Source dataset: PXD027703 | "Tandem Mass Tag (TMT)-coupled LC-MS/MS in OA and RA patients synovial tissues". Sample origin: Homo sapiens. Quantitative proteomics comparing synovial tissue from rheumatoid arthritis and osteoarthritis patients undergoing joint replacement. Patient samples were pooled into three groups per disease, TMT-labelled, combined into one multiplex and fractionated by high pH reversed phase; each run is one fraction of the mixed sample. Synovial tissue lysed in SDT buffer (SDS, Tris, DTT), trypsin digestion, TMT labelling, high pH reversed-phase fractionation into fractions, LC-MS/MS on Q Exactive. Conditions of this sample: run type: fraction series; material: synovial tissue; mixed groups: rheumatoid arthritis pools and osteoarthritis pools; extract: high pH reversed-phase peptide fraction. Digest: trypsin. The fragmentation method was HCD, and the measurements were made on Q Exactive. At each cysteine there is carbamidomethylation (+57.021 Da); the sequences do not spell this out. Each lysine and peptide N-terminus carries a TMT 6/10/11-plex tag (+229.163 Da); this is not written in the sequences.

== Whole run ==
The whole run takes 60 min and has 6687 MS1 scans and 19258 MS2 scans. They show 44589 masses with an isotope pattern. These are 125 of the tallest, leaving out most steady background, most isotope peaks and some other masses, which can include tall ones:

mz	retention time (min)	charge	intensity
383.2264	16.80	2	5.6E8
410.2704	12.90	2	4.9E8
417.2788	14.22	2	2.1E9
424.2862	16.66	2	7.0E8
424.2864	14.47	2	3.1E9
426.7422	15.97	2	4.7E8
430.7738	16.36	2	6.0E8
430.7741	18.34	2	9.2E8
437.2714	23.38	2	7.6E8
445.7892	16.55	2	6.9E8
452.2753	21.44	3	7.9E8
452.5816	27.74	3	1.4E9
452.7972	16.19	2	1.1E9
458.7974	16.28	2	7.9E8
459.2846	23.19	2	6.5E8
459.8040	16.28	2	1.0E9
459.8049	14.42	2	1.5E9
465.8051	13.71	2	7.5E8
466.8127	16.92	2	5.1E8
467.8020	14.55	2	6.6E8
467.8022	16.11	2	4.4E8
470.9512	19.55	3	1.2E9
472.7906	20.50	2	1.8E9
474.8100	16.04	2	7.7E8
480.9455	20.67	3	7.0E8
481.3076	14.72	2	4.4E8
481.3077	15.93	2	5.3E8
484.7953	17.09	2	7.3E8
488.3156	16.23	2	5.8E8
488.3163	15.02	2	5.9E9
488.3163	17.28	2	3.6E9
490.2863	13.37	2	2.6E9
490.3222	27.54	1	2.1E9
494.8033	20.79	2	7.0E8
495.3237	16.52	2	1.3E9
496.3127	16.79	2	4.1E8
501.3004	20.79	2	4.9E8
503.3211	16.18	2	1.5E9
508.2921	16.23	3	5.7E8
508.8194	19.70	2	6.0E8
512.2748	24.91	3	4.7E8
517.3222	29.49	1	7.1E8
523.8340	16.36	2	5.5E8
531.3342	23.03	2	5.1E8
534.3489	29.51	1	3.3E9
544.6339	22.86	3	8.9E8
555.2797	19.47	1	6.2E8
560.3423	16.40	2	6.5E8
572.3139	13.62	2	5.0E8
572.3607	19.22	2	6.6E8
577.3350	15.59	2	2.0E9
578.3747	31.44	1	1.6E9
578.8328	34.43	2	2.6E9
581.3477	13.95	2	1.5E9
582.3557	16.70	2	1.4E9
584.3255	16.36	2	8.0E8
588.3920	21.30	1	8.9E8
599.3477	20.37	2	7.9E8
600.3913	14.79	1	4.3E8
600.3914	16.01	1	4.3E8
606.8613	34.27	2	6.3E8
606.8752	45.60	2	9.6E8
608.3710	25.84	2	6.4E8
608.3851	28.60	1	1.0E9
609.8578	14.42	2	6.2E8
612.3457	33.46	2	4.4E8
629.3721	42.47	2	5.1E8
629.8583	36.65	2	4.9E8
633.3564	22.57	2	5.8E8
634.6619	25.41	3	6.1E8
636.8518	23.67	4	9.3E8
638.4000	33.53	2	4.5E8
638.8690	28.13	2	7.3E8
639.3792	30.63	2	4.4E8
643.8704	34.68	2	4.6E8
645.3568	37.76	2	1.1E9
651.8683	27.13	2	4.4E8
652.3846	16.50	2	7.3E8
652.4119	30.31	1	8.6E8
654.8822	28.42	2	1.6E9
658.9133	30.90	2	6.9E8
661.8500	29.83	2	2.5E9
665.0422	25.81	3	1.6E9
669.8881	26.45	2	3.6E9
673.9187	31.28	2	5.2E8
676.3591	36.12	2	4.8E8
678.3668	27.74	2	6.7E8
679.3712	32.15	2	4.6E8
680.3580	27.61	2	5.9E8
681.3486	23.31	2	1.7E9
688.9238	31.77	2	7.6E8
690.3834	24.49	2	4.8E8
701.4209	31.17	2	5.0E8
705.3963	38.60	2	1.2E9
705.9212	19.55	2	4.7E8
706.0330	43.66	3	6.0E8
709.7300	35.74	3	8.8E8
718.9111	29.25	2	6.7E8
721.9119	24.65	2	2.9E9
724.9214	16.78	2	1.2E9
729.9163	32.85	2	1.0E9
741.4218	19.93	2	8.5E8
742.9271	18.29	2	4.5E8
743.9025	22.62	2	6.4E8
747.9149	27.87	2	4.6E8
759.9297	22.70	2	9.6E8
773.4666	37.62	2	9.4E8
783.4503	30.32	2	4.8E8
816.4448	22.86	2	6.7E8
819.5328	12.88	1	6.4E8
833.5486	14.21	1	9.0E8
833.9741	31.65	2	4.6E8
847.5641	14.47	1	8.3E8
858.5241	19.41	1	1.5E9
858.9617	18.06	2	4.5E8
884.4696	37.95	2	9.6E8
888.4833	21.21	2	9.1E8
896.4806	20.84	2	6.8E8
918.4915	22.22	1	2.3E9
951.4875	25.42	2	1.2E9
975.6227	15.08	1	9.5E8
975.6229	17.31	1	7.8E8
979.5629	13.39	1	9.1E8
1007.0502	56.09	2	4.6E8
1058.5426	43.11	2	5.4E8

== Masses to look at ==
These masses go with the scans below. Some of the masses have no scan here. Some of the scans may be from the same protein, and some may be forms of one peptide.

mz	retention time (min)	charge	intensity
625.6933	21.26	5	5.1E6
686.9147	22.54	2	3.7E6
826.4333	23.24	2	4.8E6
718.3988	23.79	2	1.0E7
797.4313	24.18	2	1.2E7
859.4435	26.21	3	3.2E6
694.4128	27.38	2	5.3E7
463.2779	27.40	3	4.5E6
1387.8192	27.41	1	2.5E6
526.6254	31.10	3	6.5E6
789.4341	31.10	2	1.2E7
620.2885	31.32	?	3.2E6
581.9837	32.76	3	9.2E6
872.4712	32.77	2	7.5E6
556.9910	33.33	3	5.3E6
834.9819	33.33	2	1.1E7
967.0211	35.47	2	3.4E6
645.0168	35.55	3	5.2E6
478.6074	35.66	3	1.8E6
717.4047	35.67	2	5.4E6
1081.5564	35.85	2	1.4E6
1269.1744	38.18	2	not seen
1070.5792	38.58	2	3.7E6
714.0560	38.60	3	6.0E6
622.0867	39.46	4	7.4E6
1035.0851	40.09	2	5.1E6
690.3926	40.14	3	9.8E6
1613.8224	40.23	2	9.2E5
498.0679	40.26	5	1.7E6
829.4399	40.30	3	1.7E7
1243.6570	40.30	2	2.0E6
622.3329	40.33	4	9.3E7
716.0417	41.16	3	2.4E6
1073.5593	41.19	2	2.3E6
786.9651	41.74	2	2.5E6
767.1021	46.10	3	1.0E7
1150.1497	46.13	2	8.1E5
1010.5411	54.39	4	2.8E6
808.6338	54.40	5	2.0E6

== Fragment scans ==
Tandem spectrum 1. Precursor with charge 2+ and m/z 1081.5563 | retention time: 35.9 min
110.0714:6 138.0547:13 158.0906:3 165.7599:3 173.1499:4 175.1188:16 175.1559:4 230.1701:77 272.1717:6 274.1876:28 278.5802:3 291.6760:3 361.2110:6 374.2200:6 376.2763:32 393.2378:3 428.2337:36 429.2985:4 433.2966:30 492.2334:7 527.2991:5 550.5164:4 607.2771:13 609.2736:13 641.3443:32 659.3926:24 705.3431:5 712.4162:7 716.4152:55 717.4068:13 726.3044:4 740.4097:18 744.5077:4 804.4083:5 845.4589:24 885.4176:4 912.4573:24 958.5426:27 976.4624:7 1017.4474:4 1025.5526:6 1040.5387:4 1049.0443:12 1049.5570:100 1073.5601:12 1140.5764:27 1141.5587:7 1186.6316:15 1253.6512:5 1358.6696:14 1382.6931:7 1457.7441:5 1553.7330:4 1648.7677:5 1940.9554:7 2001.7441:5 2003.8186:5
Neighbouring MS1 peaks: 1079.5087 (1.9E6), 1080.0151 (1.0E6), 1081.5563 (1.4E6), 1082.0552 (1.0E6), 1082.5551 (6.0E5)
Assigned peaks: y1 at 376.2763; y2 at 433.2966; y4 at 659.3926; y5 at 716.4152; y6 at 845.4589; y7 at 958.5426; y8 at 1073.5601; b2 at 492.2334; b4 at 705.3431; b5 at 804.4083; b7 at 976.4624; b2-64 at 428.2337; b3-64 at 527.2991; b4-64 at 641.3443; b5-64 at 740.4097; b7-64 at 912.4573; b8-64 at 1025.5526; b9-64 at 1140.5764; b10-64 at 1253.6512; b11-64 at 1382.6931; prec-64^2 at 1049.5570; tag ion at 230.1701
Match: M(ox)DVNVGDIDIEGPEGK
Confidence: secure, 99%
Protein: Neuroblast differentiation-associated protein AHNAK (AHNAK, Q09666)

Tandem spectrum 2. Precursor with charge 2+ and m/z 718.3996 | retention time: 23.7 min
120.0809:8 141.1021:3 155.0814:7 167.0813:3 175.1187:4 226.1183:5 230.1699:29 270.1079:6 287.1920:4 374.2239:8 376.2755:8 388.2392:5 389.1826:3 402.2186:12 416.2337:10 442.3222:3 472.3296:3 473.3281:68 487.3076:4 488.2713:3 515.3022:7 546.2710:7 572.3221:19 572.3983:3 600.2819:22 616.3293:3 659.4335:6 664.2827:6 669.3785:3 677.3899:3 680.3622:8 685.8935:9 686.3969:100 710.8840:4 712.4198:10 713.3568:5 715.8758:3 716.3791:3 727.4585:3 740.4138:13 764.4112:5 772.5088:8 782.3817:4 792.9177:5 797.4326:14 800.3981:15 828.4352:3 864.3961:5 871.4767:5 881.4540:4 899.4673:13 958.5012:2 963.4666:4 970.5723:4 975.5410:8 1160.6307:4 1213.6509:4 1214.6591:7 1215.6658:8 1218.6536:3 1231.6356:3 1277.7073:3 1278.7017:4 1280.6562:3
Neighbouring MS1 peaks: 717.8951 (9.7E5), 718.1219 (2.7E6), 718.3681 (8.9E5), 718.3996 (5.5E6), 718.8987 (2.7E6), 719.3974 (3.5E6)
Assigned peaks: y1 at 376.2755; y2 at 473.3281; y3 at 572.3983; y4 at 659.4335; y5 at 772.5088; b1 at 287.1920; b2 at 402.2186; b4 at 664.2827; b6 at 864.3961; b7 at 963.4666; y7-64 at 970.5723; b4-64 at 600.2819; b6-64 at 800.3981; b7-64 at 899.4673; a2 at 374.2239; prec-64^2 at 686.3969; tag ion at 230.1699
Match: GDM(ox)DISVPK
Confidence: secure, 99%
Protein: Neuroblast differentiation-associated protein AHNAK (AHNAK, Q09666)

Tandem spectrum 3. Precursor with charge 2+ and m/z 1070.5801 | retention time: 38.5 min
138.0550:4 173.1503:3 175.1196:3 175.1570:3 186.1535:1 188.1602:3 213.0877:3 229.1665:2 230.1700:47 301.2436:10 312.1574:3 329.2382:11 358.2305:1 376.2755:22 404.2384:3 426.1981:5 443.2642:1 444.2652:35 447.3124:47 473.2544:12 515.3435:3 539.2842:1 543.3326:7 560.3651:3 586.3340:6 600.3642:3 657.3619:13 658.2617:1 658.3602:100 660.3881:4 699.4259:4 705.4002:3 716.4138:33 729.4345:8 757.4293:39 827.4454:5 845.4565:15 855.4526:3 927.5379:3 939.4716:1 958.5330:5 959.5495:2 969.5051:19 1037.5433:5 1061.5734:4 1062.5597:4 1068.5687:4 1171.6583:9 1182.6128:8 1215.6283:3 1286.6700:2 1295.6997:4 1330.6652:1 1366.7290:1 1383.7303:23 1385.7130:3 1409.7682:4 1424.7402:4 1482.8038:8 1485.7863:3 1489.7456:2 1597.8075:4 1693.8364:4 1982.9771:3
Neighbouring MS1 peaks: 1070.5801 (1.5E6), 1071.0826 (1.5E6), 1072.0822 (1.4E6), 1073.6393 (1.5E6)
Assigned peaks: y1 at 376.2755; y2 at 447.3124; y5 at 716.4138; y6 at 845.4565; y7 at 958.5330; y9 at 1171.6583; y9^2 at 586.3340; y10 at 1286.6700; y11 at 1383.7303; y12 at 1482.8038; y13 at 1597.8075; b1 at 329.2382; b2 at 444.2652; b3 at 543.3326; b4 at 658.3602; b5 at 757.4293; b7 at 969.5051; b8 at 1068.5687; b9 at 1182.6128; b10 at 1295.6997; b11 at 1424.7402; b14 at 1693.8364; y6-18 at 827.4454; a1 at 301.2436; a3 at 515.3435; a5 at 729.4345; prec-18^2 at 1061.5734; internal PD at 213.0877; internal DVP at 312.1574; internal PDVN at 426.1981; internal PDVNI at 539.2842; tag ion at 230.1700
Match: VDVDVPDVNIEGPDAK
Confidence: secure, 99%
Protein: Neuroblast differentiation-associated protein AHNAK (AHNAK, Q09666)

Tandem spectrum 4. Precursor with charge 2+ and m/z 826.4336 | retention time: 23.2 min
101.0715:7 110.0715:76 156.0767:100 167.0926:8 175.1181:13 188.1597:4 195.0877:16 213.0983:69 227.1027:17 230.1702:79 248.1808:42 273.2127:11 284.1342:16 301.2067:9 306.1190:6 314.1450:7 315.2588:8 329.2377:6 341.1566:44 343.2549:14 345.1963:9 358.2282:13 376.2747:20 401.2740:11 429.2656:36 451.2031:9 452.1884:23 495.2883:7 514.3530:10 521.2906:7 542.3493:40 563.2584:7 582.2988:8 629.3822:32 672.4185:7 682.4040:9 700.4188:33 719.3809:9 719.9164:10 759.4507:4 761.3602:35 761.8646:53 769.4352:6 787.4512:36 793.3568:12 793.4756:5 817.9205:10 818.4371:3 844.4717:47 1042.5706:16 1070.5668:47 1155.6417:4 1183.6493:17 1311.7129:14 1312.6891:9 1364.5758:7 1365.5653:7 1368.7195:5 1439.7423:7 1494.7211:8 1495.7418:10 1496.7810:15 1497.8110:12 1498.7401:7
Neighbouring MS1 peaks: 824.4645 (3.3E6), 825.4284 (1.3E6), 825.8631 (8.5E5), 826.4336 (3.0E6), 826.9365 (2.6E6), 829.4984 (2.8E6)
Assigned peaks: y1 at 156.0767; y2 at 213.0983; y3 at 284.1342; y4 at 341.1566; y6 at 582.2988; b1 at 301.2067; b2 at 358.2282; b3 at 429.2656; b4 at 542.3493; b5 at 629.3822; b6 at 700.4188; b7 at 787.4512; b8 at 844.4717; b10 at 1070.5668; b11 at 1183.6493; b12 at 1311.7129; b13 at 1368.7195; b15 at 1496.7810; y2-18 at 195.0877; y5-17 at 452.1884; b6-18 at 682.4040; b7-18 at 769.4352; a1 at 273.2127; a3 at 401.2740; a4 at 514.3530; a6 at 672.4185; a7 at 759.4507; a10 at 1042.5706; prec-17^2 at 817.9205; internal PE at 227.1027; internal QGAG at 314.1450; immonium Q at 101.0715; immonium H at 110.0715; tag ion at 230.1702
Match: AGAISASGPELQGAGH
Confidence: secure, 99%
Protein: Neuroblast differentiation-associated protein AHNAK (AHNAK, Q09666)

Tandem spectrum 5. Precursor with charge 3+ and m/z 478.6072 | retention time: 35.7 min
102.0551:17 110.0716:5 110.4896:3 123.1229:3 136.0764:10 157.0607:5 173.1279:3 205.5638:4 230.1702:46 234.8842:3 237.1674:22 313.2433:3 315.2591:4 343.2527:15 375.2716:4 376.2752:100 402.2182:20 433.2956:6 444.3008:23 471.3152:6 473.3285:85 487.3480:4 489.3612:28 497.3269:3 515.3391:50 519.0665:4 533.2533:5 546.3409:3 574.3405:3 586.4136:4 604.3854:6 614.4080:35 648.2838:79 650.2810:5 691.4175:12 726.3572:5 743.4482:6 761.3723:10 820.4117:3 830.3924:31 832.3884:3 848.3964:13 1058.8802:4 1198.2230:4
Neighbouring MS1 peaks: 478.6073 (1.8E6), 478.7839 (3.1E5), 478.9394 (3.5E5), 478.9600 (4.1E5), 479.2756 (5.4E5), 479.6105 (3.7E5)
Assigned peaks: y1 at 376.2752; y2 at 473.3285; y2^2 at 237.1674; y3 at 586.4136; b2 at 402.2182; b3 at 533.2533; b4 at 648.2838; b5 at 761.3723; b6 at 848.3964; b6-18 at 830.3924; a6 at 820.4117; tag ion at 230.1702
Match: GDMDISLPK
Confidence: secure, 99%
Protein: Neuroblast differentiation-associated protein AHNAK (AHNAK, Q09666)
Probable co-eluting peptide: LTAVESDLK, 3+, precursor 478.63. Ions: b2 at 444.3008; y2 at 489.3612; b3 at 515.3391; y3 at 604.3854; b4 at 614.4080; y4 at 691.4175; b5 at 743.4482

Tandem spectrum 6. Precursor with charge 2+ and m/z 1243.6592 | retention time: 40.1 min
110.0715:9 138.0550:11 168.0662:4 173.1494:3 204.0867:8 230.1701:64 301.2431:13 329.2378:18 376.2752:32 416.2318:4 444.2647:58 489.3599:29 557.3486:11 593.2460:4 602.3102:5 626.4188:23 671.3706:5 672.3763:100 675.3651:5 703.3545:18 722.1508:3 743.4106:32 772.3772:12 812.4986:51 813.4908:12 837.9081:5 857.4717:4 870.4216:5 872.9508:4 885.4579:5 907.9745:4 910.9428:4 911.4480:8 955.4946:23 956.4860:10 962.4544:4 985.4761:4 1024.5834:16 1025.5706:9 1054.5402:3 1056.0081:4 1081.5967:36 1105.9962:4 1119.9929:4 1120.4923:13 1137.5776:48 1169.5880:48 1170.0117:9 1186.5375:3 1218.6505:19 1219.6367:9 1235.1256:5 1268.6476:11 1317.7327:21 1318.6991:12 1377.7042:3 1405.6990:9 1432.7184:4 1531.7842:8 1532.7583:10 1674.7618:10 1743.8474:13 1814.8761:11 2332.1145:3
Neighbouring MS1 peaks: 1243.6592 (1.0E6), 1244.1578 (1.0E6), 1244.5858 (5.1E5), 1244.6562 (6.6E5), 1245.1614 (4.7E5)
Assigned peaks: y1 at 376.2752; y2 at 489.3599; y3 at 626.4188; y4 at 812.4986; y6 at 1024.5834; y7 at 1081.5967; y8 at 1218.6505; y9 at 1317.7327; y14^2 at 907.9745; b1 at 329.2378; b2 at 444.2647; b3 at 557.3486; b4 at 672.3763; b5 at 743.4106; b7 at 955.4946; b9 at 1169.5880; b10 at 1268.6476; b11 at 1405.6990; b11^2 at 703.3545; b14^2 at 837.9081; b17^2 at 1056.0081; y15-18^2 at 956.4860; a1 at 301.2431; prec-17^2 at 1235.1256; immonium H at 110.0715; tag ion at 230.1701
Match: VDIDAPDVDVHGPDWHLK
Confidence: secure, 99%
Protein: Neuroblast differentiation-associated protein AHNAK (AHNAK, Q09666)

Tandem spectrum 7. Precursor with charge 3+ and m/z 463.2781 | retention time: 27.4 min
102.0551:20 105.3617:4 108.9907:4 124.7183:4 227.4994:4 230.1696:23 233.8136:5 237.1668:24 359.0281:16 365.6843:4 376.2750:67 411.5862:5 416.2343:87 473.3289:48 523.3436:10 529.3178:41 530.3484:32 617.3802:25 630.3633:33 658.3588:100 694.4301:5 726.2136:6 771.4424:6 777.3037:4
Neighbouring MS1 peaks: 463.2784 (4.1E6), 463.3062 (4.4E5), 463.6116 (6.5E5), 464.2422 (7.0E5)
Assigned peaks: y1 at 376.2750; y2 at 473.3289; y2^2 at 237.1668; y3 at 530.3484; y4 at 617.3802; b2 at 416.2343; b3 at 529.3178; b4 at 658.3588; b5 at 771.4424; a4 at 630.3633; immonium E at 102.0551; tag ion at 230.1696
Match: ADIEISGPK
Confidence: secure, 99%
Protein: Neuroblast differentiation-associated protein AHNAK (AHNAK, Q09666)

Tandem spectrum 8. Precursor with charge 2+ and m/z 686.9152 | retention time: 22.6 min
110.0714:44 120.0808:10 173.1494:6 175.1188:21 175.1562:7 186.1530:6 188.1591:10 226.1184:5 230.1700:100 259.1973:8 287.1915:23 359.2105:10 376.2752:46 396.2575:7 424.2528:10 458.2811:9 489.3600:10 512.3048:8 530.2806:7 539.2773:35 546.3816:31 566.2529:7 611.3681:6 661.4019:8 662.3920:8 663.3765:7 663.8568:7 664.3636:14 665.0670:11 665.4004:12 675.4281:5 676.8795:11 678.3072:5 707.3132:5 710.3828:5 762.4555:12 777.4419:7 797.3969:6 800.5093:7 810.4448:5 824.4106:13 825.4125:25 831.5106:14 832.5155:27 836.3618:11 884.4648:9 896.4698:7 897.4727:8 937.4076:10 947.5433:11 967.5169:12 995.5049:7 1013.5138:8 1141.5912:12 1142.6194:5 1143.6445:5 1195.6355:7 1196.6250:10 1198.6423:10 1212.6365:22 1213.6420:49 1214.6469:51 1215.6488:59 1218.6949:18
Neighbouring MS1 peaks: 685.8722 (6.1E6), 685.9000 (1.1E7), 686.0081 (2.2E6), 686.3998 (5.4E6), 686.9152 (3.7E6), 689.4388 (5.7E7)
Assigned peaks: y1 at 376.2752; y2 at 489.3600; y4 at 675.4281; y5 at 762.4555; b1 at 287.1915; b3 at 512.3048; b4 at 611.3681; b7 at 884.4648; a1 at 259.1973; tag ion at 230.1700
Match: GPQVSGELK
Confidence: probable, 90%
Protein: Neuroblast differentiation-associated protein AHNAK (AHNAK, Q09666)

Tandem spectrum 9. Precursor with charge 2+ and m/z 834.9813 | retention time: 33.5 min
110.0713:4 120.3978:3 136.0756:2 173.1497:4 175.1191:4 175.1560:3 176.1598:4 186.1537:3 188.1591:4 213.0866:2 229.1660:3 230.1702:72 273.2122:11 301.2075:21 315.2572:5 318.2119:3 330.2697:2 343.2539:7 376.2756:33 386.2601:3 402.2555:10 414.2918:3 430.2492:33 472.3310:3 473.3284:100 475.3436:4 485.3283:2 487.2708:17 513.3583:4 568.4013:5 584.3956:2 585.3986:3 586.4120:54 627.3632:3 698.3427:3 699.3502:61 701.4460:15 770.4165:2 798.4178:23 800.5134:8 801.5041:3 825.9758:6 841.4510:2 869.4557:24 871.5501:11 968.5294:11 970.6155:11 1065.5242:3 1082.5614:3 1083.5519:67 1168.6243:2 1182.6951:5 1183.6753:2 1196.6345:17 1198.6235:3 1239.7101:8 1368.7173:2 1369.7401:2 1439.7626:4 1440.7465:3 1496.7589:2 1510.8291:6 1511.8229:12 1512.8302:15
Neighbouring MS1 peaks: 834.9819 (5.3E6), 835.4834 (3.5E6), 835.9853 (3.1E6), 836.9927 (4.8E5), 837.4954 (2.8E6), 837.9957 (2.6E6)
Assigned peaks: y1 at 376.2756; y2 at 473.3284; y3 at 586.4120; y4 at 701.4460; y5 at 800.5134; y6 at 871.5501; y7 at 970.6155; y9 at 1182.6951; y10 at 1239.7101; b1 at 301.2075; b2 at 430.2492; b3 at 487.2708; b5 at 699.3502; b6 at 798.4178; b7 at 869.4557; b8 at 968.5294; b9 at 1083.5519; b10 at 1196.6345; y3-18 at 568.4013; a1 at 273.2122; a2 at 402.2555; prec-18^2 at 825.9758; internal PD at 213.0866; tag ion at 230.1702
Match: AEGPDVAVDLPK
Confidence: secure, 99%
Protein: Neuroblast differentiation-associated protein AHNAK (AHNAK, Q09666)

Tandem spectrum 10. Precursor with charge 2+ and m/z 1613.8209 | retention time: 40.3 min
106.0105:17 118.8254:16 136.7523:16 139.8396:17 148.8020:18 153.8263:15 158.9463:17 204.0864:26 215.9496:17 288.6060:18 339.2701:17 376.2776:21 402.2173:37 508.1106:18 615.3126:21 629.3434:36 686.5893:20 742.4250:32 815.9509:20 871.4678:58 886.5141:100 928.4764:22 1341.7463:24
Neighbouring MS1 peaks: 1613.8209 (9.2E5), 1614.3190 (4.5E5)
Assigned peaks: y1 at 376.2776; y7 at 886.5141; y11 at 1341.7463; b2 at 402.2173; b4 at 629.3434; b5 at 742.4250; b6 at 871.4678; b7 at 928.4764
Match: GDINIEGPSM(ox)NIEGPDLNVEGPEGGLK at M+1
Confidence: uncertain, 60%
Not ruled out: GDINIEGPSMNIEGP(ox)DLNVEGPEGGLK at M+1 (outside chance, 15%); GDINIEGP(ox)SMNIEGPDLNVEGPEGGLK at M+1 (outside chance, 15%)
Same sequence; the site is what is uncertain.
Protein: Neuroblast differentiation-associated protein AHNAK (AHNAK, Q09666)

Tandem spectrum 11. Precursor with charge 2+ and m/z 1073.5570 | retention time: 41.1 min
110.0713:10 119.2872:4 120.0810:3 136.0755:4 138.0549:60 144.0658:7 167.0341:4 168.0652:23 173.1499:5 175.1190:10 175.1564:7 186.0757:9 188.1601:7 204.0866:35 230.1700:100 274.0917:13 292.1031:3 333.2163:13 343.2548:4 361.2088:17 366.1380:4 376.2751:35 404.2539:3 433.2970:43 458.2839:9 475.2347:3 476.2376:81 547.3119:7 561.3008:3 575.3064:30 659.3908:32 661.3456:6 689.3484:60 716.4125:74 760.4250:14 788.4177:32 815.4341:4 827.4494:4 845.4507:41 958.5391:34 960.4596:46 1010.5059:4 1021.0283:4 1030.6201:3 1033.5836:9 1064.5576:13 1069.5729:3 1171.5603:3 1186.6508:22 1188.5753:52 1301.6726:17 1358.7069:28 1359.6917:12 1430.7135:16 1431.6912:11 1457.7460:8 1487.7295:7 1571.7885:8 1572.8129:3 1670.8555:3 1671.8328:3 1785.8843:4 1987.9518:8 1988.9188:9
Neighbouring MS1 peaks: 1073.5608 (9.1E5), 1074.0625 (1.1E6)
Compared with scan 1, the neutral mass is about 16.00 Da lighter. Shared peaks include that scan's y1, y2, y4, y5 and y7. Moved by the same mass: that scan's b2 to 476.2376, b4 to 689.3484, b5 to 788.4177, b7 to 960.4596.
Assigned peaks: y1 at 376.2751; y2 at 433.2970; y4 at 659.3908; y5 at 716.4125; y7 at 958.5391; y9 at 1186.6508; y11 at 1358.7069; y12 at 1457.7460; y13 at 1571.7885; y14 at 1670.8555; y15 at 1785.8843; b1 at 361.2088; b2 at 476.2376; b3 at 575.3064; b4 at 689.3484; b5 at 788.4177; b6 at 845.4507; b7 at 960.4596; b9 at 1188.5753; b10 at 1301.6726; b11 at 1430.7135; b12 at 1487.7295; y6-18 at 827.4494; b9-17 at 1171.5603; a1 at 333.2163; a3 at 547.3119; a5 at 760.4250; prec-18^2 at 1064.5576; tag ion at 230.1700
Match: MDVNVGDIDIEGPEGK
Confidence: secure, 99%
Protein: Neuroblast differentiation-associated protein AHNAK (AHNAK, Q09666)

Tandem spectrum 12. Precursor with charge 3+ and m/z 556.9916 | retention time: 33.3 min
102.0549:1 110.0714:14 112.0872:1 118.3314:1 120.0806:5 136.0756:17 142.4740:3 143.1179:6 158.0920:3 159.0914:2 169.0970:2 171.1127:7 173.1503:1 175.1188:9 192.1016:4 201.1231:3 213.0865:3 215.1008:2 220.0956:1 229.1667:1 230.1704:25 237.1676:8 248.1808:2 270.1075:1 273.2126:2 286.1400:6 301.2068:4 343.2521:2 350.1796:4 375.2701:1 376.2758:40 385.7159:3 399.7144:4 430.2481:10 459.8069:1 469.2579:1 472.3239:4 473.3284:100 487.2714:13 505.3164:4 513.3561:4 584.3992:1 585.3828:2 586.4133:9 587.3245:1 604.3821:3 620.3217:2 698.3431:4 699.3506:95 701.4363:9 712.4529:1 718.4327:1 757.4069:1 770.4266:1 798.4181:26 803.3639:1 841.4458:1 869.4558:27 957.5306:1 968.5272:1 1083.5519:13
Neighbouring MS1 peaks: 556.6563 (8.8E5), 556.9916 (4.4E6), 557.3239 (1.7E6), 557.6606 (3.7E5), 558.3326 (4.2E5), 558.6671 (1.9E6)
Same neutral mass as scan 9, at another charge and at about the same time. The peaks in common include that scan's b6, b7, b8, b9, y1, y2, y3 and y4.
Assigned peaks: y1 at 376.2758; y2 at 473.3284; y2^2 at 237.1676; y3 at 586.4133; y4 at 701.4363; b1 at 301.2068; b2 at 430.2481; b3 at 487.2714; b5 at 699.3506; b6 at 798.4181; b7 at 869.4558; b8 at 968.5272; b9 at 1083.5519; b3-18 at 469.2579; a1 at 273.2126; a6 at 770.4266; internal VA-28 at 143.1179; internal VA at 171.1127; internal PD at 213.0865; internal DV at 215.1008; internal GPD at 270.1075; internal DVA at 286.1400; immonium E at 102.0549; tag ion at 230.1704
Match: AEGPDVAVDLPK
Confidence: secure, 99%
Protein: Neuroblast differentiation-associated protein AHNAK (AHNAK, Q09666)

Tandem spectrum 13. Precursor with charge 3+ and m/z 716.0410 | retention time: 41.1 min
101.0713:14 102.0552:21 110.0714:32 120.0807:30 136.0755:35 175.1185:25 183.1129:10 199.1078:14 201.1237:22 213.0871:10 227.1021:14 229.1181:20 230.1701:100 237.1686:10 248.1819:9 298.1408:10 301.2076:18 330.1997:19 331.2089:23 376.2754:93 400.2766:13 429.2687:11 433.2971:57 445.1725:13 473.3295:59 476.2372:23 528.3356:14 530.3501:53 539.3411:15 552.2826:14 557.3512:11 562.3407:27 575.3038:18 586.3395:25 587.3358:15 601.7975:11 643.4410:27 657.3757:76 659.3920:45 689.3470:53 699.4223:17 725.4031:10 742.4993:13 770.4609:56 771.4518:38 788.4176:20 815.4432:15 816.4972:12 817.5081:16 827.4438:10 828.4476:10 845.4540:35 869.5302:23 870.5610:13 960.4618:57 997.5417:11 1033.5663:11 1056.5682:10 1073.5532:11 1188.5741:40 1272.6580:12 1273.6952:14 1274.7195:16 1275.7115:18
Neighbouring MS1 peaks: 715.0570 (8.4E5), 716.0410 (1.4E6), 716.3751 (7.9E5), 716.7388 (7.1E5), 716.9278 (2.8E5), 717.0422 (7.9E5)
Same neutral mass as scan 11, in a different charge state and at about the same time. Shared peaks include scan 11's b3, b4, b5, b7, b9, y1, y2 and y4.
Assigned peaks: y1 at 376.2754; y2 at 433.2971; y3 at 562.3407; y4 at 659.3920; y4^2 at 330.1997; b2 at 476.2372; b3 at 575.3038; b4 at 689.3470; b5 at 788.4176; b7 at 960.4618; b8 at 1073.5532; b9 at 1188.5741; immonium E at 102.0552; tag ion at 230.1701
Match: MDVNVGDIDIEGPEGK
Confidence: secure, 99%
Protein: Neuroblast differentiation-associated protein AHNAK (AHNAK, Q09666)

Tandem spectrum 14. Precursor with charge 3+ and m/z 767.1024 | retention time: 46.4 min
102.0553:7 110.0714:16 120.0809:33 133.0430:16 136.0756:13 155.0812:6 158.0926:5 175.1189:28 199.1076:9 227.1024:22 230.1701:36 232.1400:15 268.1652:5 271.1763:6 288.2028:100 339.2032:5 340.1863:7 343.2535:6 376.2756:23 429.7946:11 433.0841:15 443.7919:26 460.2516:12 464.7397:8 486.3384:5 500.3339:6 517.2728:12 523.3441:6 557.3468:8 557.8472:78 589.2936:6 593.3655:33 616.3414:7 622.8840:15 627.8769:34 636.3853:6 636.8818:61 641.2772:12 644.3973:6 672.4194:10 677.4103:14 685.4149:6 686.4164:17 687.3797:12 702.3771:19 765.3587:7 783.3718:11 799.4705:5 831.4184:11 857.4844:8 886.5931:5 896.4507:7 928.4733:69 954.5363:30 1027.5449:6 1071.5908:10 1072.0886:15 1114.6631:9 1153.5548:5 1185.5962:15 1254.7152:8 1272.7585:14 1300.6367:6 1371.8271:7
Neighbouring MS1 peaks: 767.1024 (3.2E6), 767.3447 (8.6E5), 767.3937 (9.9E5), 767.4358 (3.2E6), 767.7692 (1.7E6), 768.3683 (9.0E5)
Assigned peaks: y1 at 175.1189; y2 at 288.2028; y4 at 460.2516; y5 at 589.2936; y6 at 702.3771; y7 at 831.4184; y8 at 928.4733; y8^2 at 464.7397; y9 at 1027.5449; y12 at 1300.6367; b1 at 343.2535; b4^2 at 443.7919; b5^2 at 500.3339; b6^2 at 557.8472; b7^2 at 593.3655; b8 at 1272.7585; b8^2 at 636.8818; b9 at 1371.8271; b9^2 at 686.4164; b11^2 at 799.4705; y1-17 at 158.0926; y2-17 at 271.1763; b8-18^2 at 627.8769; b9-18^2 at 677.4103; internal PE-28 at 199.1076; internal PE at 227.1024; internal PEL at 340.1863; internal PELEGD at 641.2772; immonium E at 102.0553; tag ion at 230.1701
Match: LKGEIDASVPELEGDLR
Confidence: secure, 99%
Protein: Neuroblast differentiation-associated protein AHNAK (AHNAK, Q09666)

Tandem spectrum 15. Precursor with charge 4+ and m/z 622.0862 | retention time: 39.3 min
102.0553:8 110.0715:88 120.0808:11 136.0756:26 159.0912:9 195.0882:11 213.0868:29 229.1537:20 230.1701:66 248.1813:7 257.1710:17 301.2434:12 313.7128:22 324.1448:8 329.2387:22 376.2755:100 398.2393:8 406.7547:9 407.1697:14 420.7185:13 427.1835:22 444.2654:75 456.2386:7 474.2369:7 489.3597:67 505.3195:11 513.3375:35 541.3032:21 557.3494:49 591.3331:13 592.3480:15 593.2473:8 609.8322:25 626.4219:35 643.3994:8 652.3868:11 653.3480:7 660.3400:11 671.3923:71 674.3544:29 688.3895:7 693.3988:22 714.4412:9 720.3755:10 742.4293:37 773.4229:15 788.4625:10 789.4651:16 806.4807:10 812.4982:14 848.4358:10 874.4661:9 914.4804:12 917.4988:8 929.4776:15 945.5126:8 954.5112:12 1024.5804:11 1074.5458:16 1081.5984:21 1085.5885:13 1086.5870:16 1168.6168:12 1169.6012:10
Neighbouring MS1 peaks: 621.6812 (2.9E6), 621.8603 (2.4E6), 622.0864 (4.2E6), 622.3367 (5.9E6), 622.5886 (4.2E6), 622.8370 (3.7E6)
Assigned peaks: y1 at 376.2755; y2 at 489.3597; y3 at 626.4219; y3^2 at 313.7128; y4 at 812.4982; y4^2 at 406.7547; y6 at 1024.5804; y7 at 1081.5984; y7^2 at 541.3032; y8^2 at 609.8322; b1 at 329.2387; b2 at 444.2654; b3 at 557.3494; b4 at 671.3923; b5 at 742.4293; b7 at 954.5112; y4-17^2 at 398.2393; a1 at 301.2434; a4 at 643.3994; internal HG at 195.0882; internal PD at 213.0868; internal WH at 324.1448; internal HGPD at 407.1697; internal PDVD at 427.1835; immonium H at 110.0715; immonium W at 159.0912; tag ion at 230.1701
Match: VDINAPDVDVHGPDWHLK
Confidence: secure, 99%
Protein: Neuroblast differentiation-associated protein AHNAK (AHNAK, Q09666)

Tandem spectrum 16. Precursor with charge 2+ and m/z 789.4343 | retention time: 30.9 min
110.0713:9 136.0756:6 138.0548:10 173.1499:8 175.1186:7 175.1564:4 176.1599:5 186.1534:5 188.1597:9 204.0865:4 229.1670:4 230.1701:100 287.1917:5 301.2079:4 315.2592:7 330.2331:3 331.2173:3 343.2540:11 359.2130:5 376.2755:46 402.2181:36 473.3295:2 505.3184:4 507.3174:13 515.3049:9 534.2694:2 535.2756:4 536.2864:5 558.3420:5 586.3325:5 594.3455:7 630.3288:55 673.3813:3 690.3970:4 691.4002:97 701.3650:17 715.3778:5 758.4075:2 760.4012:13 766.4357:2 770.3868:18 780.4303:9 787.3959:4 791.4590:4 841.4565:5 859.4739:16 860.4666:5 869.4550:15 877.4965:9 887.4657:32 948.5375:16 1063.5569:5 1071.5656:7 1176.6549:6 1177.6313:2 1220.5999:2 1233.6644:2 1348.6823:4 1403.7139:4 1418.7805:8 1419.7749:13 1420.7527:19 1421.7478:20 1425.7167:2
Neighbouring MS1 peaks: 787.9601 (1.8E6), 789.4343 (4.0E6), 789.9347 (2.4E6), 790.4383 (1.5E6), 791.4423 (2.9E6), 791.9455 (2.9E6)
Assigned peaks: y1 at 376.2755; y2 at 507.3174; y3 at 594.3455; y4 at 691.4002; y6 at 877.4965; y7 at 948.5375; y8 at 1063.5569; y9 at 1176.6549; b1 at 287.1917; b2 at 402.2181; b3 at 515.3049; b4 at 630.3288; b5 at 701.3650; b7 at 887.4657; y6-17 at 860.4666; b6-18 at 770.3868; b7-18 at 869.4550; a7 at 859.4739; prec-18^2 at 780.4303; tag ion at 230.1701
Match: GDLDASVPSMK
Confidence: secure, 99%
Protein: Neuroblast differentiation-associated protein AHNAK (AHNAK, Q09666)

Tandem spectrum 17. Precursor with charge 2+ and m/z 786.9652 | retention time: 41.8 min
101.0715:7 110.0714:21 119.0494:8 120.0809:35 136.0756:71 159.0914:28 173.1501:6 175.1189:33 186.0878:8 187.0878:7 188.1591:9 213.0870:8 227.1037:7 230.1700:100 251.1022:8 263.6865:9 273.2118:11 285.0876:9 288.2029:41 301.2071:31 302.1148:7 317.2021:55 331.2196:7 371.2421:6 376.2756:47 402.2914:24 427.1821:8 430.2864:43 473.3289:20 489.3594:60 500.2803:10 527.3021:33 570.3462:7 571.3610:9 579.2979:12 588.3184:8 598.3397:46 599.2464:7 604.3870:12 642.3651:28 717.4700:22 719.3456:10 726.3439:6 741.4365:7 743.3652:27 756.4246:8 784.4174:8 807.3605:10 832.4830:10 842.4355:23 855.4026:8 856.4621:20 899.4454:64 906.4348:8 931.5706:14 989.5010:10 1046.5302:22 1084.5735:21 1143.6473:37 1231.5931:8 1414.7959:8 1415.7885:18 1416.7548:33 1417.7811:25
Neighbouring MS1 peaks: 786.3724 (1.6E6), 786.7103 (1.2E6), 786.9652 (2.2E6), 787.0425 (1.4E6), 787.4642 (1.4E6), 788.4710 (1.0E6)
Assigned peaks: y1 at 376.2756; y2 at 489.3594; y3 at 604.3870; y4 at 717.4700; y6 at 931.5706; y8 at 1143.6473; b1 at 317.2021; b2 at 430.2864; b4 at 642.3651; b5 at 741.4365; b6 at 856.4621; b8 at 1084.5735; a2 at 402.2914; internal PDVD at 427.1821; tag ion at 230.1700
Match: SIPDVDLDLK
Confidence: uncertain, 50%
Not ruled out: SLPDVDLDLK (uncertain, 50%)
These differ only by I and L, which have the same mass.
Protein: Neuroblast differentiation-associated protein AHNAK (AHNAK, Q09666)

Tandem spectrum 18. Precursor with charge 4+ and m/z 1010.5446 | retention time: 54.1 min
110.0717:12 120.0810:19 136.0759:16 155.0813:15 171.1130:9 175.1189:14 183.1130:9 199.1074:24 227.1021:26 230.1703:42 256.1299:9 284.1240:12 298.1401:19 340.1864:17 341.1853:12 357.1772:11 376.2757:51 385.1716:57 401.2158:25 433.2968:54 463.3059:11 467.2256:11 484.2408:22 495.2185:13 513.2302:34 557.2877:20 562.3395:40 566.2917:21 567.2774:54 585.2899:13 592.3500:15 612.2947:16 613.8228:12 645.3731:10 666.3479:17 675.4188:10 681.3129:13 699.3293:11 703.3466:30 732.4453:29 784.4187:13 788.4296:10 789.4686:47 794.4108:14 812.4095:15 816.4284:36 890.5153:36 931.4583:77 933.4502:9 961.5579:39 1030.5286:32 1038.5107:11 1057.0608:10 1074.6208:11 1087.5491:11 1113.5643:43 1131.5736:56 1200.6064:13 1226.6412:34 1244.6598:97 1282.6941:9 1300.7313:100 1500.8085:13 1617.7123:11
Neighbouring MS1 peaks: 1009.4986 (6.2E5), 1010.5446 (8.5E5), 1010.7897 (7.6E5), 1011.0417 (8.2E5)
Assigned peaks: y1 at 376.2757; y2 at 433.2968; y3 at 562.3395; y4 at 675.4188; y5 at 732.4453; y6 at 789.4686; y7 at 890.5153; y8 at 961.5579; y11 at 1300.7313; b5 at 703.3466; b6 at 816.4284; b7 at 931.4583; b8 at 1030.5286; b9 at 1131.5736; b10 at 1244.6598; b9-18 at 1113.5643; b10-18 at 1226.6412; internal PG at 155.0813; internal GI at 171.1130; internal PT at 199.1074; internal PE at 227.1021; internal PTG at 256.1299; internal LPE at 340.1864; internal GGLE at 357.1772; internal PTGE at 385.1716; internal PTGEV at 484.2408; internal PGVSGD at 513.2302; internal PTGEVT at 585.2899; tag ion at 230.1703
Match: GEETGIDVTLPTGEVTVPGVSGDVSLPEIATGGLEGK
Confidence: probable, 90%
Protein: Neuroblast differentiation-associated protein AHNAK (AHNAK, Q09666)

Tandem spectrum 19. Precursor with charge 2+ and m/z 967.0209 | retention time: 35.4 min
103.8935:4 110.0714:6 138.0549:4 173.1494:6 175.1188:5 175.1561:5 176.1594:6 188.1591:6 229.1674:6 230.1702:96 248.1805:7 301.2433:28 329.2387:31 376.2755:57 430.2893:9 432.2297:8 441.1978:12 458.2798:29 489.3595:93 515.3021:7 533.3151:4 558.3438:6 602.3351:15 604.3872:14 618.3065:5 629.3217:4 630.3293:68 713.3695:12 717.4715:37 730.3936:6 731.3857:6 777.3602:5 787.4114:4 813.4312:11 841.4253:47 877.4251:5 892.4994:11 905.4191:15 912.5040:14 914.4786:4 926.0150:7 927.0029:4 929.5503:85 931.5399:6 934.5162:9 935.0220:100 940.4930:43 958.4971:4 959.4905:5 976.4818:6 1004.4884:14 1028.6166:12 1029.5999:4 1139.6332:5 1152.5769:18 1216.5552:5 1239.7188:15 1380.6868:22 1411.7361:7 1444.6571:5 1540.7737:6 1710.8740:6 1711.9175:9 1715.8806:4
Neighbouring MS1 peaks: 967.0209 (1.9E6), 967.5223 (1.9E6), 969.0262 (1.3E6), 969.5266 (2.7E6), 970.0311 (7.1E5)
Assigned peaks: y1 at 376.2755; y2 at 489.3595; y3 at 604.3872; y4 at 717.4715; y6 at 929.5503; y7 at 1028.6166; b1 at 329.2387; b2 at 458.2798; b3 at 515.3021; b4 at 630.3293; b5 at 777.3602; b6 at 905.4191; b7 at 1004.4884; y9-64 at 1239.7188; b5-64 at 713.3695; b6-64 at 841.4253; b7-64 at 940.4930; b9-64 at 1152.5769; b11-64 at 1380.6868; a1 at 301.2433; a2 at 430.2893; a4 at 602.3351; a6 at 877.4251; prec-64^2 at 935.0220; prec-17^2 at 958.4971; internal PDLD at 441.1978; tag ion at 230.1702
Match: VEGDM(ox)QVPDLDIK
Confidence: secure, 99%
Protein: Neuroblast differentiation-associated protein AHNAK (AHNAK, Q09666)

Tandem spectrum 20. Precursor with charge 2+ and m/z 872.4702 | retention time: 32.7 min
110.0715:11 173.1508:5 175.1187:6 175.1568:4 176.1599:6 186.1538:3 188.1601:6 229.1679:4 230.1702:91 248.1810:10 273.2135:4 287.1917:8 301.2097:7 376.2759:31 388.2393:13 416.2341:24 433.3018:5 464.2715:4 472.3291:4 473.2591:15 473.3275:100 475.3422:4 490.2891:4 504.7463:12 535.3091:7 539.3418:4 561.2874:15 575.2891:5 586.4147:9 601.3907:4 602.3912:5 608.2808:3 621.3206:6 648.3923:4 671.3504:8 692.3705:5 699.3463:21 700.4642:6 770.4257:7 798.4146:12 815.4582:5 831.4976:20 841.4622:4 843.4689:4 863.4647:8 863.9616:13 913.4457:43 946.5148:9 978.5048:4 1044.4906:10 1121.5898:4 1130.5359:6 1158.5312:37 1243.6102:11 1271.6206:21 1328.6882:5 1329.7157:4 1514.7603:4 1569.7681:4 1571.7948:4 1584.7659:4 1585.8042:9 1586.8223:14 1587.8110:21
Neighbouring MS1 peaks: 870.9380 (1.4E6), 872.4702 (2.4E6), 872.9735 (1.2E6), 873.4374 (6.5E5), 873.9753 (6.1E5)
Assigned peaks: y1 at 376.2759; y2 at 473.3275; y3 at 586.4147; y4 at 700.4642; y5 at 831.4976; y6 at 946.5148; y10 at 1328.6882; b1 at 287.1917; b2 at 416.2341; b3 at 473.2591; b5 at 699.3463; b6 at 798.4146; b7 at 913.4457; b8 at 1044.4906; b9 at 1158.5312; b10 at 1271.6206; a2 at 388.2393; a6 at 770.4257; a9 at 1130.5359; prec-18^2 at 863.4647; prec-17^2 at 863.9616; tag ion at 230.1702
Match: GEGPEVDMNLPK
Confidence: secure, 99%
Protein: Neuroblast differentiation-associated protein AHNAK (AHNAK, Q09666)

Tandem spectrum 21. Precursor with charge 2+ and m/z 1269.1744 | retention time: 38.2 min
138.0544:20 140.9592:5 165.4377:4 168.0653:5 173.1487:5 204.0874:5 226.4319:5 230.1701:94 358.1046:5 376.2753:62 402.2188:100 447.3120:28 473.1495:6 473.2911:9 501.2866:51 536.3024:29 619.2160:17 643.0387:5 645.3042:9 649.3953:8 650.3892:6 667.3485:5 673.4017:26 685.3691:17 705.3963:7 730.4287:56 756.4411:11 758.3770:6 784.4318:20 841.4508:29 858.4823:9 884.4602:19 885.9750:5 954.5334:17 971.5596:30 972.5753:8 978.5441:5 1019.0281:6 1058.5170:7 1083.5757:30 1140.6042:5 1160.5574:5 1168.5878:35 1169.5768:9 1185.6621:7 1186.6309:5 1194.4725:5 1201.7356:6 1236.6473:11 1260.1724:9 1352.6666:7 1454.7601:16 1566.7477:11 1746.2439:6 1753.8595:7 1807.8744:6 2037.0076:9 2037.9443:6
Assigned peaks: y1 at 376.2753; y2 at 447.3120; y4 at 673.4017; y5 at 730.4287; y6 at 858.4823; y7 at 971.5596; y9 at 1185.6621; y12 at 1454.7601; y18^2 at 1019.0281; b2 at 402.2188; b3 at 501.2866; b5 at 685.3691; b6 at 784.4318; b7 at 841.4508; b8 at 954.5334; b9 at 1083.5757; b10 at 1140.6042; b12 at 1352.6666; b14 at 1566.7477; b5-18 at 667.3485; a3 at 473.2911; a6 at 756.4411; prec-18^2 at 1260.1724; tag ion at 230.1701
Match: GDVPSVGLEGPDVDLQGPEAK
Confidence: secure, 99%
Protein: Neuroblast differentiation-associated protein AHNAK (AHNAK, Q09666)

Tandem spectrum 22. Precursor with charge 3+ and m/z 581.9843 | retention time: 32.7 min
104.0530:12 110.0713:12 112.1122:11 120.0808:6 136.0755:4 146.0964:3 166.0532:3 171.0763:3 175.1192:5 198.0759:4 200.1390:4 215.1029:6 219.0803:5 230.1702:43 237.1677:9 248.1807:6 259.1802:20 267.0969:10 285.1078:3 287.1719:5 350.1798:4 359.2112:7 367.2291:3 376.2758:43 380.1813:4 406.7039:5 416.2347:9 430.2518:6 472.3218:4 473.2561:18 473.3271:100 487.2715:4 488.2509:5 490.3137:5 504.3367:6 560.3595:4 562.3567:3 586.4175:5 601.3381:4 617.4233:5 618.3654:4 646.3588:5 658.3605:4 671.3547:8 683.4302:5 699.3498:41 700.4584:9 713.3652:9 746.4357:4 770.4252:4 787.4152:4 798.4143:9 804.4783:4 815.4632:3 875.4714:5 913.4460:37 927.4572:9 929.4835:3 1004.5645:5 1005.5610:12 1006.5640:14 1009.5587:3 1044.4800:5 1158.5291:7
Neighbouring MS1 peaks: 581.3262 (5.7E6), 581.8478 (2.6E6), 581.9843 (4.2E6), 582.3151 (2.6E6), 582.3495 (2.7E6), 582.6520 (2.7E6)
The same neutral mass as scan 20, in a different charge state and at about the same time. The peaks in common include that scan's b6, b7, b8, b9, y1, y2, y3 and y4.
Assigned peaks: y1 at 376.2758; y2 at 473.3271; y2^2 at 237.1677; y3 at 586.4175; y4 at 700.4584; b2 at 416.2347; b3 at 473.2561; b5 at 699.3498; b6 at 798.4143; b7 at 913.4460; b8 at 1044.4800; b9 at 1158.5291; y4-17 at 683.4302; a5 at 671.3547; a6 at 770.4252; internal VD at 215.1029; immonium M at 104.0530; tag ion at 230.1702
Match: GEGPEVDMNLPK
Confidence: secure, 99%
Protein: Neuroblast differentiation-associated protein AHNAK (AHNAK, Q09666)

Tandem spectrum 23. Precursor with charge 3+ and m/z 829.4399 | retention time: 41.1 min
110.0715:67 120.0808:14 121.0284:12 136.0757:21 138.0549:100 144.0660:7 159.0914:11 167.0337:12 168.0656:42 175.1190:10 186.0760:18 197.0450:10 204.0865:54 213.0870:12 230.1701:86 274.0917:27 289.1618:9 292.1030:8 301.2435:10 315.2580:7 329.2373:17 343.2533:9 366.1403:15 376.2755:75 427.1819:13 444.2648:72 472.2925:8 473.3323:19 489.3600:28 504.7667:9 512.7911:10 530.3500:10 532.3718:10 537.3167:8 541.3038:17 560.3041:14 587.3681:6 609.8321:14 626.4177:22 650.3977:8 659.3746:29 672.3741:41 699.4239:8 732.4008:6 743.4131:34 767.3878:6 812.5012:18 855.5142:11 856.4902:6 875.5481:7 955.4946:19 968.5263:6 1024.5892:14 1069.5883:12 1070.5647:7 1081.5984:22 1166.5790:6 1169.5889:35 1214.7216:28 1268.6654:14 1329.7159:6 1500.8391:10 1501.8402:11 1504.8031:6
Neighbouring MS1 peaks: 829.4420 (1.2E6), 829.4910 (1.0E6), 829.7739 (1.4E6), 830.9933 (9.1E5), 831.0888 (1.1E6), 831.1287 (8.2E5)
Same neutral mass as scan 6, at another charge. The peaks in common include that scan's b7, b9, b10, y1, y2, y3, y4 and y7.
Assigned peaks: y1 at 376.2755; y2 at 489.3600; y3 at 626.4177; y4 at 812.5012; y6^2 at 512.7911; y7 at 1081.5984; y7^2 at 541.3038; y8^2 at 609.8321; b1 at 329.2373; b2 at 444.2648; b4 at 672.3741; b5 at 743.4131; b7 at 955.4946; b9 at 1169.5889; b10 at 1268.6654; a1 at 301.2435; internal PD at 213.0870; internal PDVD at 427.1819; immonium H at 110.0715; immonium W at 159.0914; tag ion at 230.1701
Match: VDIDAPDVDVHGPDWHLK
Confidence: secure, 99%
Protein: Neuroblast differentiation-associated protein AHNAK (AHNAK, Q09666)

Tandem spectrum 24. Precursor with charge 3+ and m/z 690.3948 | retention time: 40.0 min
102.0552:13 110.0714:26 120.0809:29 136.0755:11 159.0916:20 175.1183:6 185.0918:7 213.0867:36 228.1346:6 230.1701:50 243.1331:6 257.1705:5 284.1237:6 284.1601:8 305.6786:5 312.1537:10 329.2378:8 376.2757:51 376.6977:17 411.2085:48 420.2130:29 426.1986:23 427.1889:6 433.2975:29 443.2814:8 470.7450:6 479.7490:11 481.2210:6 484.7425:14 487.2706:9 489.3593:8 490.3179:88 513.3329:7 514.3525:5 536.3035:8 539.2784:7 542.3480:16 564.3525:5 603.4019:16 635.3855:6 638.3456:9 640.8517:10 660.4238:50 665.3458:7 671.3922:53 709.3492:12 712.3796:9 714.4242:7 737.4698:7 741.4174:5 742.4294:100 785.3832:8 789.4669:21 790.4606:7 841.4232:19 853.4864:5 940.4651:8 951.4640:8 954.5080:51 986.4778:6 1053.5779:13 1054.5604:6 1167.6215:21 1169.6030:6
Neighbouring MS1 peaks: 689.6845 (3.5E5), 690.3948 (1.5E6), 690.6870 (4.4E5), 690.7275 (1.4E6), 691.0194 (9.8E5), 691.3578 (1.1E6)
Assigned peaks: y1 at 376.2757; y2 at 433.2975; y3 at 490.3179; y4 at 603.4019; y5 at 660.4238; y6 at 789.4669; b1 at 329.2378; b2 at 443.2814; b3 at 542.3480; b4 at 671.3922; b5 at 742.4294; b7 at 954.5080; b8 at 1053.5779; b9 at 1167.6215; a3 at 514.3525; internal PD-28 at 185.0918; internal PD at 213.0867; internal NL at 228.1346; internal LE at 243.1331; internal APD at 284.1237; internal PDV at 312.1537; internal PDVN at 426.1986; internal PDVNL at 539.2784; immonium E at 102.0552; tag ion at 230.1701
Match: VNVEAPDVNLEGLGGK
Confidence: secure, 99%
Protein: Neuroblast differentiation-associated protein AHNAK (AHNAK, Q09666)

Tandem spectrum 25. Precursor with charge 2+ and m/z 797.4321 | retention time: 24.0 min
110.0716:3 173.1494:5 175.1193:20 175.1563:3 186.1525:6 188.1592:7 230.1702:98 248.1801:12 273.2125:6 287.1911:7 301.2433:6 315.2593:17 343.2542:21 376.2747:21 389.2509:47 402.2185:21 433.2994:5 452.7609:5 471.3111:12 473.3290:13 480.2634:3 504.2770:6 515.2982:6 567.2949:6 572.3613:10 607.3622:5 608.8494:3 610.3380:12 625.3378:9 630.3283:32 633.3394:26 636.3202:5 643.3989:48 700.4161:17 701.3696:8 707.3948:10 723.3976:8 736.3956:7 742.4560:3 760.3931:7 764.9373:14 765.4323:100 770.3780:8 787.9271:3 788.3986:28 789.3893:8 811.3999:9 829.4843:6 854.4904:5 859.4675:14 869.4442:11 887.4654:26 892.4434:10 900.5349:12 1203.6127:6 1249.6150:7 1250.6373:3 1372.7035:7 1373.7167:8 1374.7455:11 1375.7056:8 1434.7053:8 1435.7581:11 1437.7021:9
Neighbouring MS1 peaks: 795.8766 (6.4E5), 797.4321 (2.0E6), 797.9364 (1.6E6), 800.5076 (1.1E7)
Relative to scan 16, the neutral mass is about 16.00 Da heavier. Shared peaks include that scan's b1, b2, b3, b4, b5, b7 and y1. Moved by the same mass: scan 16's y3 to 610.3380, y4 to 707.3948.
Assigned peaks: y1 at 376.2747; y3 at 610.3380; y4 at 707.3948; b1 at 287.1911; b2 at 402.2185; b3 at 515.2982; b4 at 630.3283; b5 at 701.3696; b6 at 788.3986; b7 at 887.4654; y4-64 at 643.3989; y7-64 at 900.5349; a7 at 859.4675; prec-64^2 at 765.4323; tag ion at 230.1702
Match: GDLDASVPSM(ox)K
Confidence: secure, 99%
Protein: Neuroblast differentiation-associated protein AHNAK (AHNAK, Q09666)

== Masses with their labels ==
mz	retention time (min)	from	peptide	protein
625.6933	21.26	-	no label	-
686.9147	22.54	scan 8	GPQVSGELK	AHNAK
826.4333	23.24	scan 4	AGAISASGPELQGAGH	AHNAK
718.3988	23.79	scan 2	GDM(ox)DISVPK	AHNAK
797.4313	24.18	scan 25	GDLDASVPSM(ox)K	AHNAK
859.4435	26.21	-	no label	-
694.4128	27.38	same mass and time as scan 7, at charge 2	ADIEISGPK	AHNAK
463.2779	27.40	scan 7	ADIEISGPK	AHNAK
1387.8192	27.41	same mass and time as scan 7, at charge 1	ADIEISGPK	AHNAK
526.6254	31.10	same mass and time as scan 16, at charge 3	GDLDASVPSMK	AHNAK
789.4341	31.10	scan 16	GDLDASVPSMK	AHNAK
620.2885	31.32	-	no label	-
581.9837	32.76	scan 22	GEGPEVDMNLPK	AHNAK
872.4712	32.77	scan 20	GEGPEVDMNLPK	AHNAK
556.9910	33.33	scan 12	AEGPDVAVDLPK	AHNAK
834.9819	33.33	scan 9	AEGPDVAVDLPK	AHNAK
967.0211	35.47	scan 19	VEGDM(ox)QVPDLDIK	AHNAK
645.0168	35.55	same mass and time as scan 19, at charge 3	VEGDM(ox)QVPDLDIK	AHNAK
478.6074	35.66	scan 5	GDMDISLPK	AHNAK
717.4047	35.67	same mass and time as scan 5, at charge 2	GDMDISLPK	AHNAK
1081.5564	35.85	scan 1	M(ox)DVNVGDIDIEGPEGK	AHNAK
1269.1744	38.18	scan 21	GDVPSVGLEGPDVDLQGPEAK	AHNAK
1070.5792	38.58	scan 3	VDVDVPDVNIEGPDAK	AHNAK
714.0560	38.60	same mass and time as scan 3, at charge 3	VDVDVPDVNIEGPDAK	AHNAK
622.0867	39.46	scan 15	VDINAPDVDVHGPDWHLK	AHNAK
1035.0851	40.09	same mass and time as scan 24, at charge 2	VNVEAPDVNLEGLGGK	AHNAK
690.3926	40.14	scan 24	VNVEAPDVNLEGLGGK	AHNAK
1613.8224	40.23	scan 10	GDINIEGPSM(ox)NIEGPDLNVEGPEGGLK at M+1 (site uncertain)	AHNAK
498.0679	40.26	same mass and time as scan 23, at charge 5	VDIDAPDVDVHGPDWHLK	AHNAK
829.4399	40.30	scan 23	VDIDAPDVDVHGPDWHLK	AHNAK
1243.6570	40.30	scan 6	VDIDAPDVDVHGPDWHLK	AHNAK
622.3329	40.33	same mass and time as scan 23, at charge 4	VDIDAPDVDVHGPDWHLK	AHNAK
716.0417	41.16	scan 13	MDVNVGDIDIEGPEGK	AHNAK
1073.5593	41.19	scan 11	MDVNVGDIDIEGPEGK	AHNAK
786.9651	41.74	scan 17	SIPDVDLDLK (I or L uncertain)	AHNAK
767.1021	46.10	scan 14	LKGEIDASVPELEGDLR	AHNAK
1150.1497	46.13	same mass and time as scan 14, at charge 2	LKGEIDASVPELEGDLR	AHNAK
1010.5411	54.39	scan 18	GEETGIDVTLPTGEVTVPGVSGDVSLPEIATGGLEGK	AHNAK
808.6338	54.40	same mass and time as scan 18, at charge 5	GEETGIDVTLPTGEVTVPGVSGDVSLPEIATGGLEGK	AHNAK

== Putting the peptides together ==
- Scans 1, 2, 3, 4, 5, 6, 7, 8, 9, 10, 11, 12, 13, 14, 15, 16, 17, 18, 19, 20, 21, 22, 23, 24 and 25: 19 peptides of Neuroblast differentiation-associated protein AHNAK (AHNAK, Q09666). These scans cover residues 226-241, 446-482, 664-679, 731-748, 1068-1077, 1525-1536, 1620-1635, 1795-1811, 3186-3201, 3489-3527, 3584-3601, 3898-3910, 4343-4351, 4535-4543, 4609-4617, 5210-5230, 5313-5323 and 5426-5434 of its 5890 residues.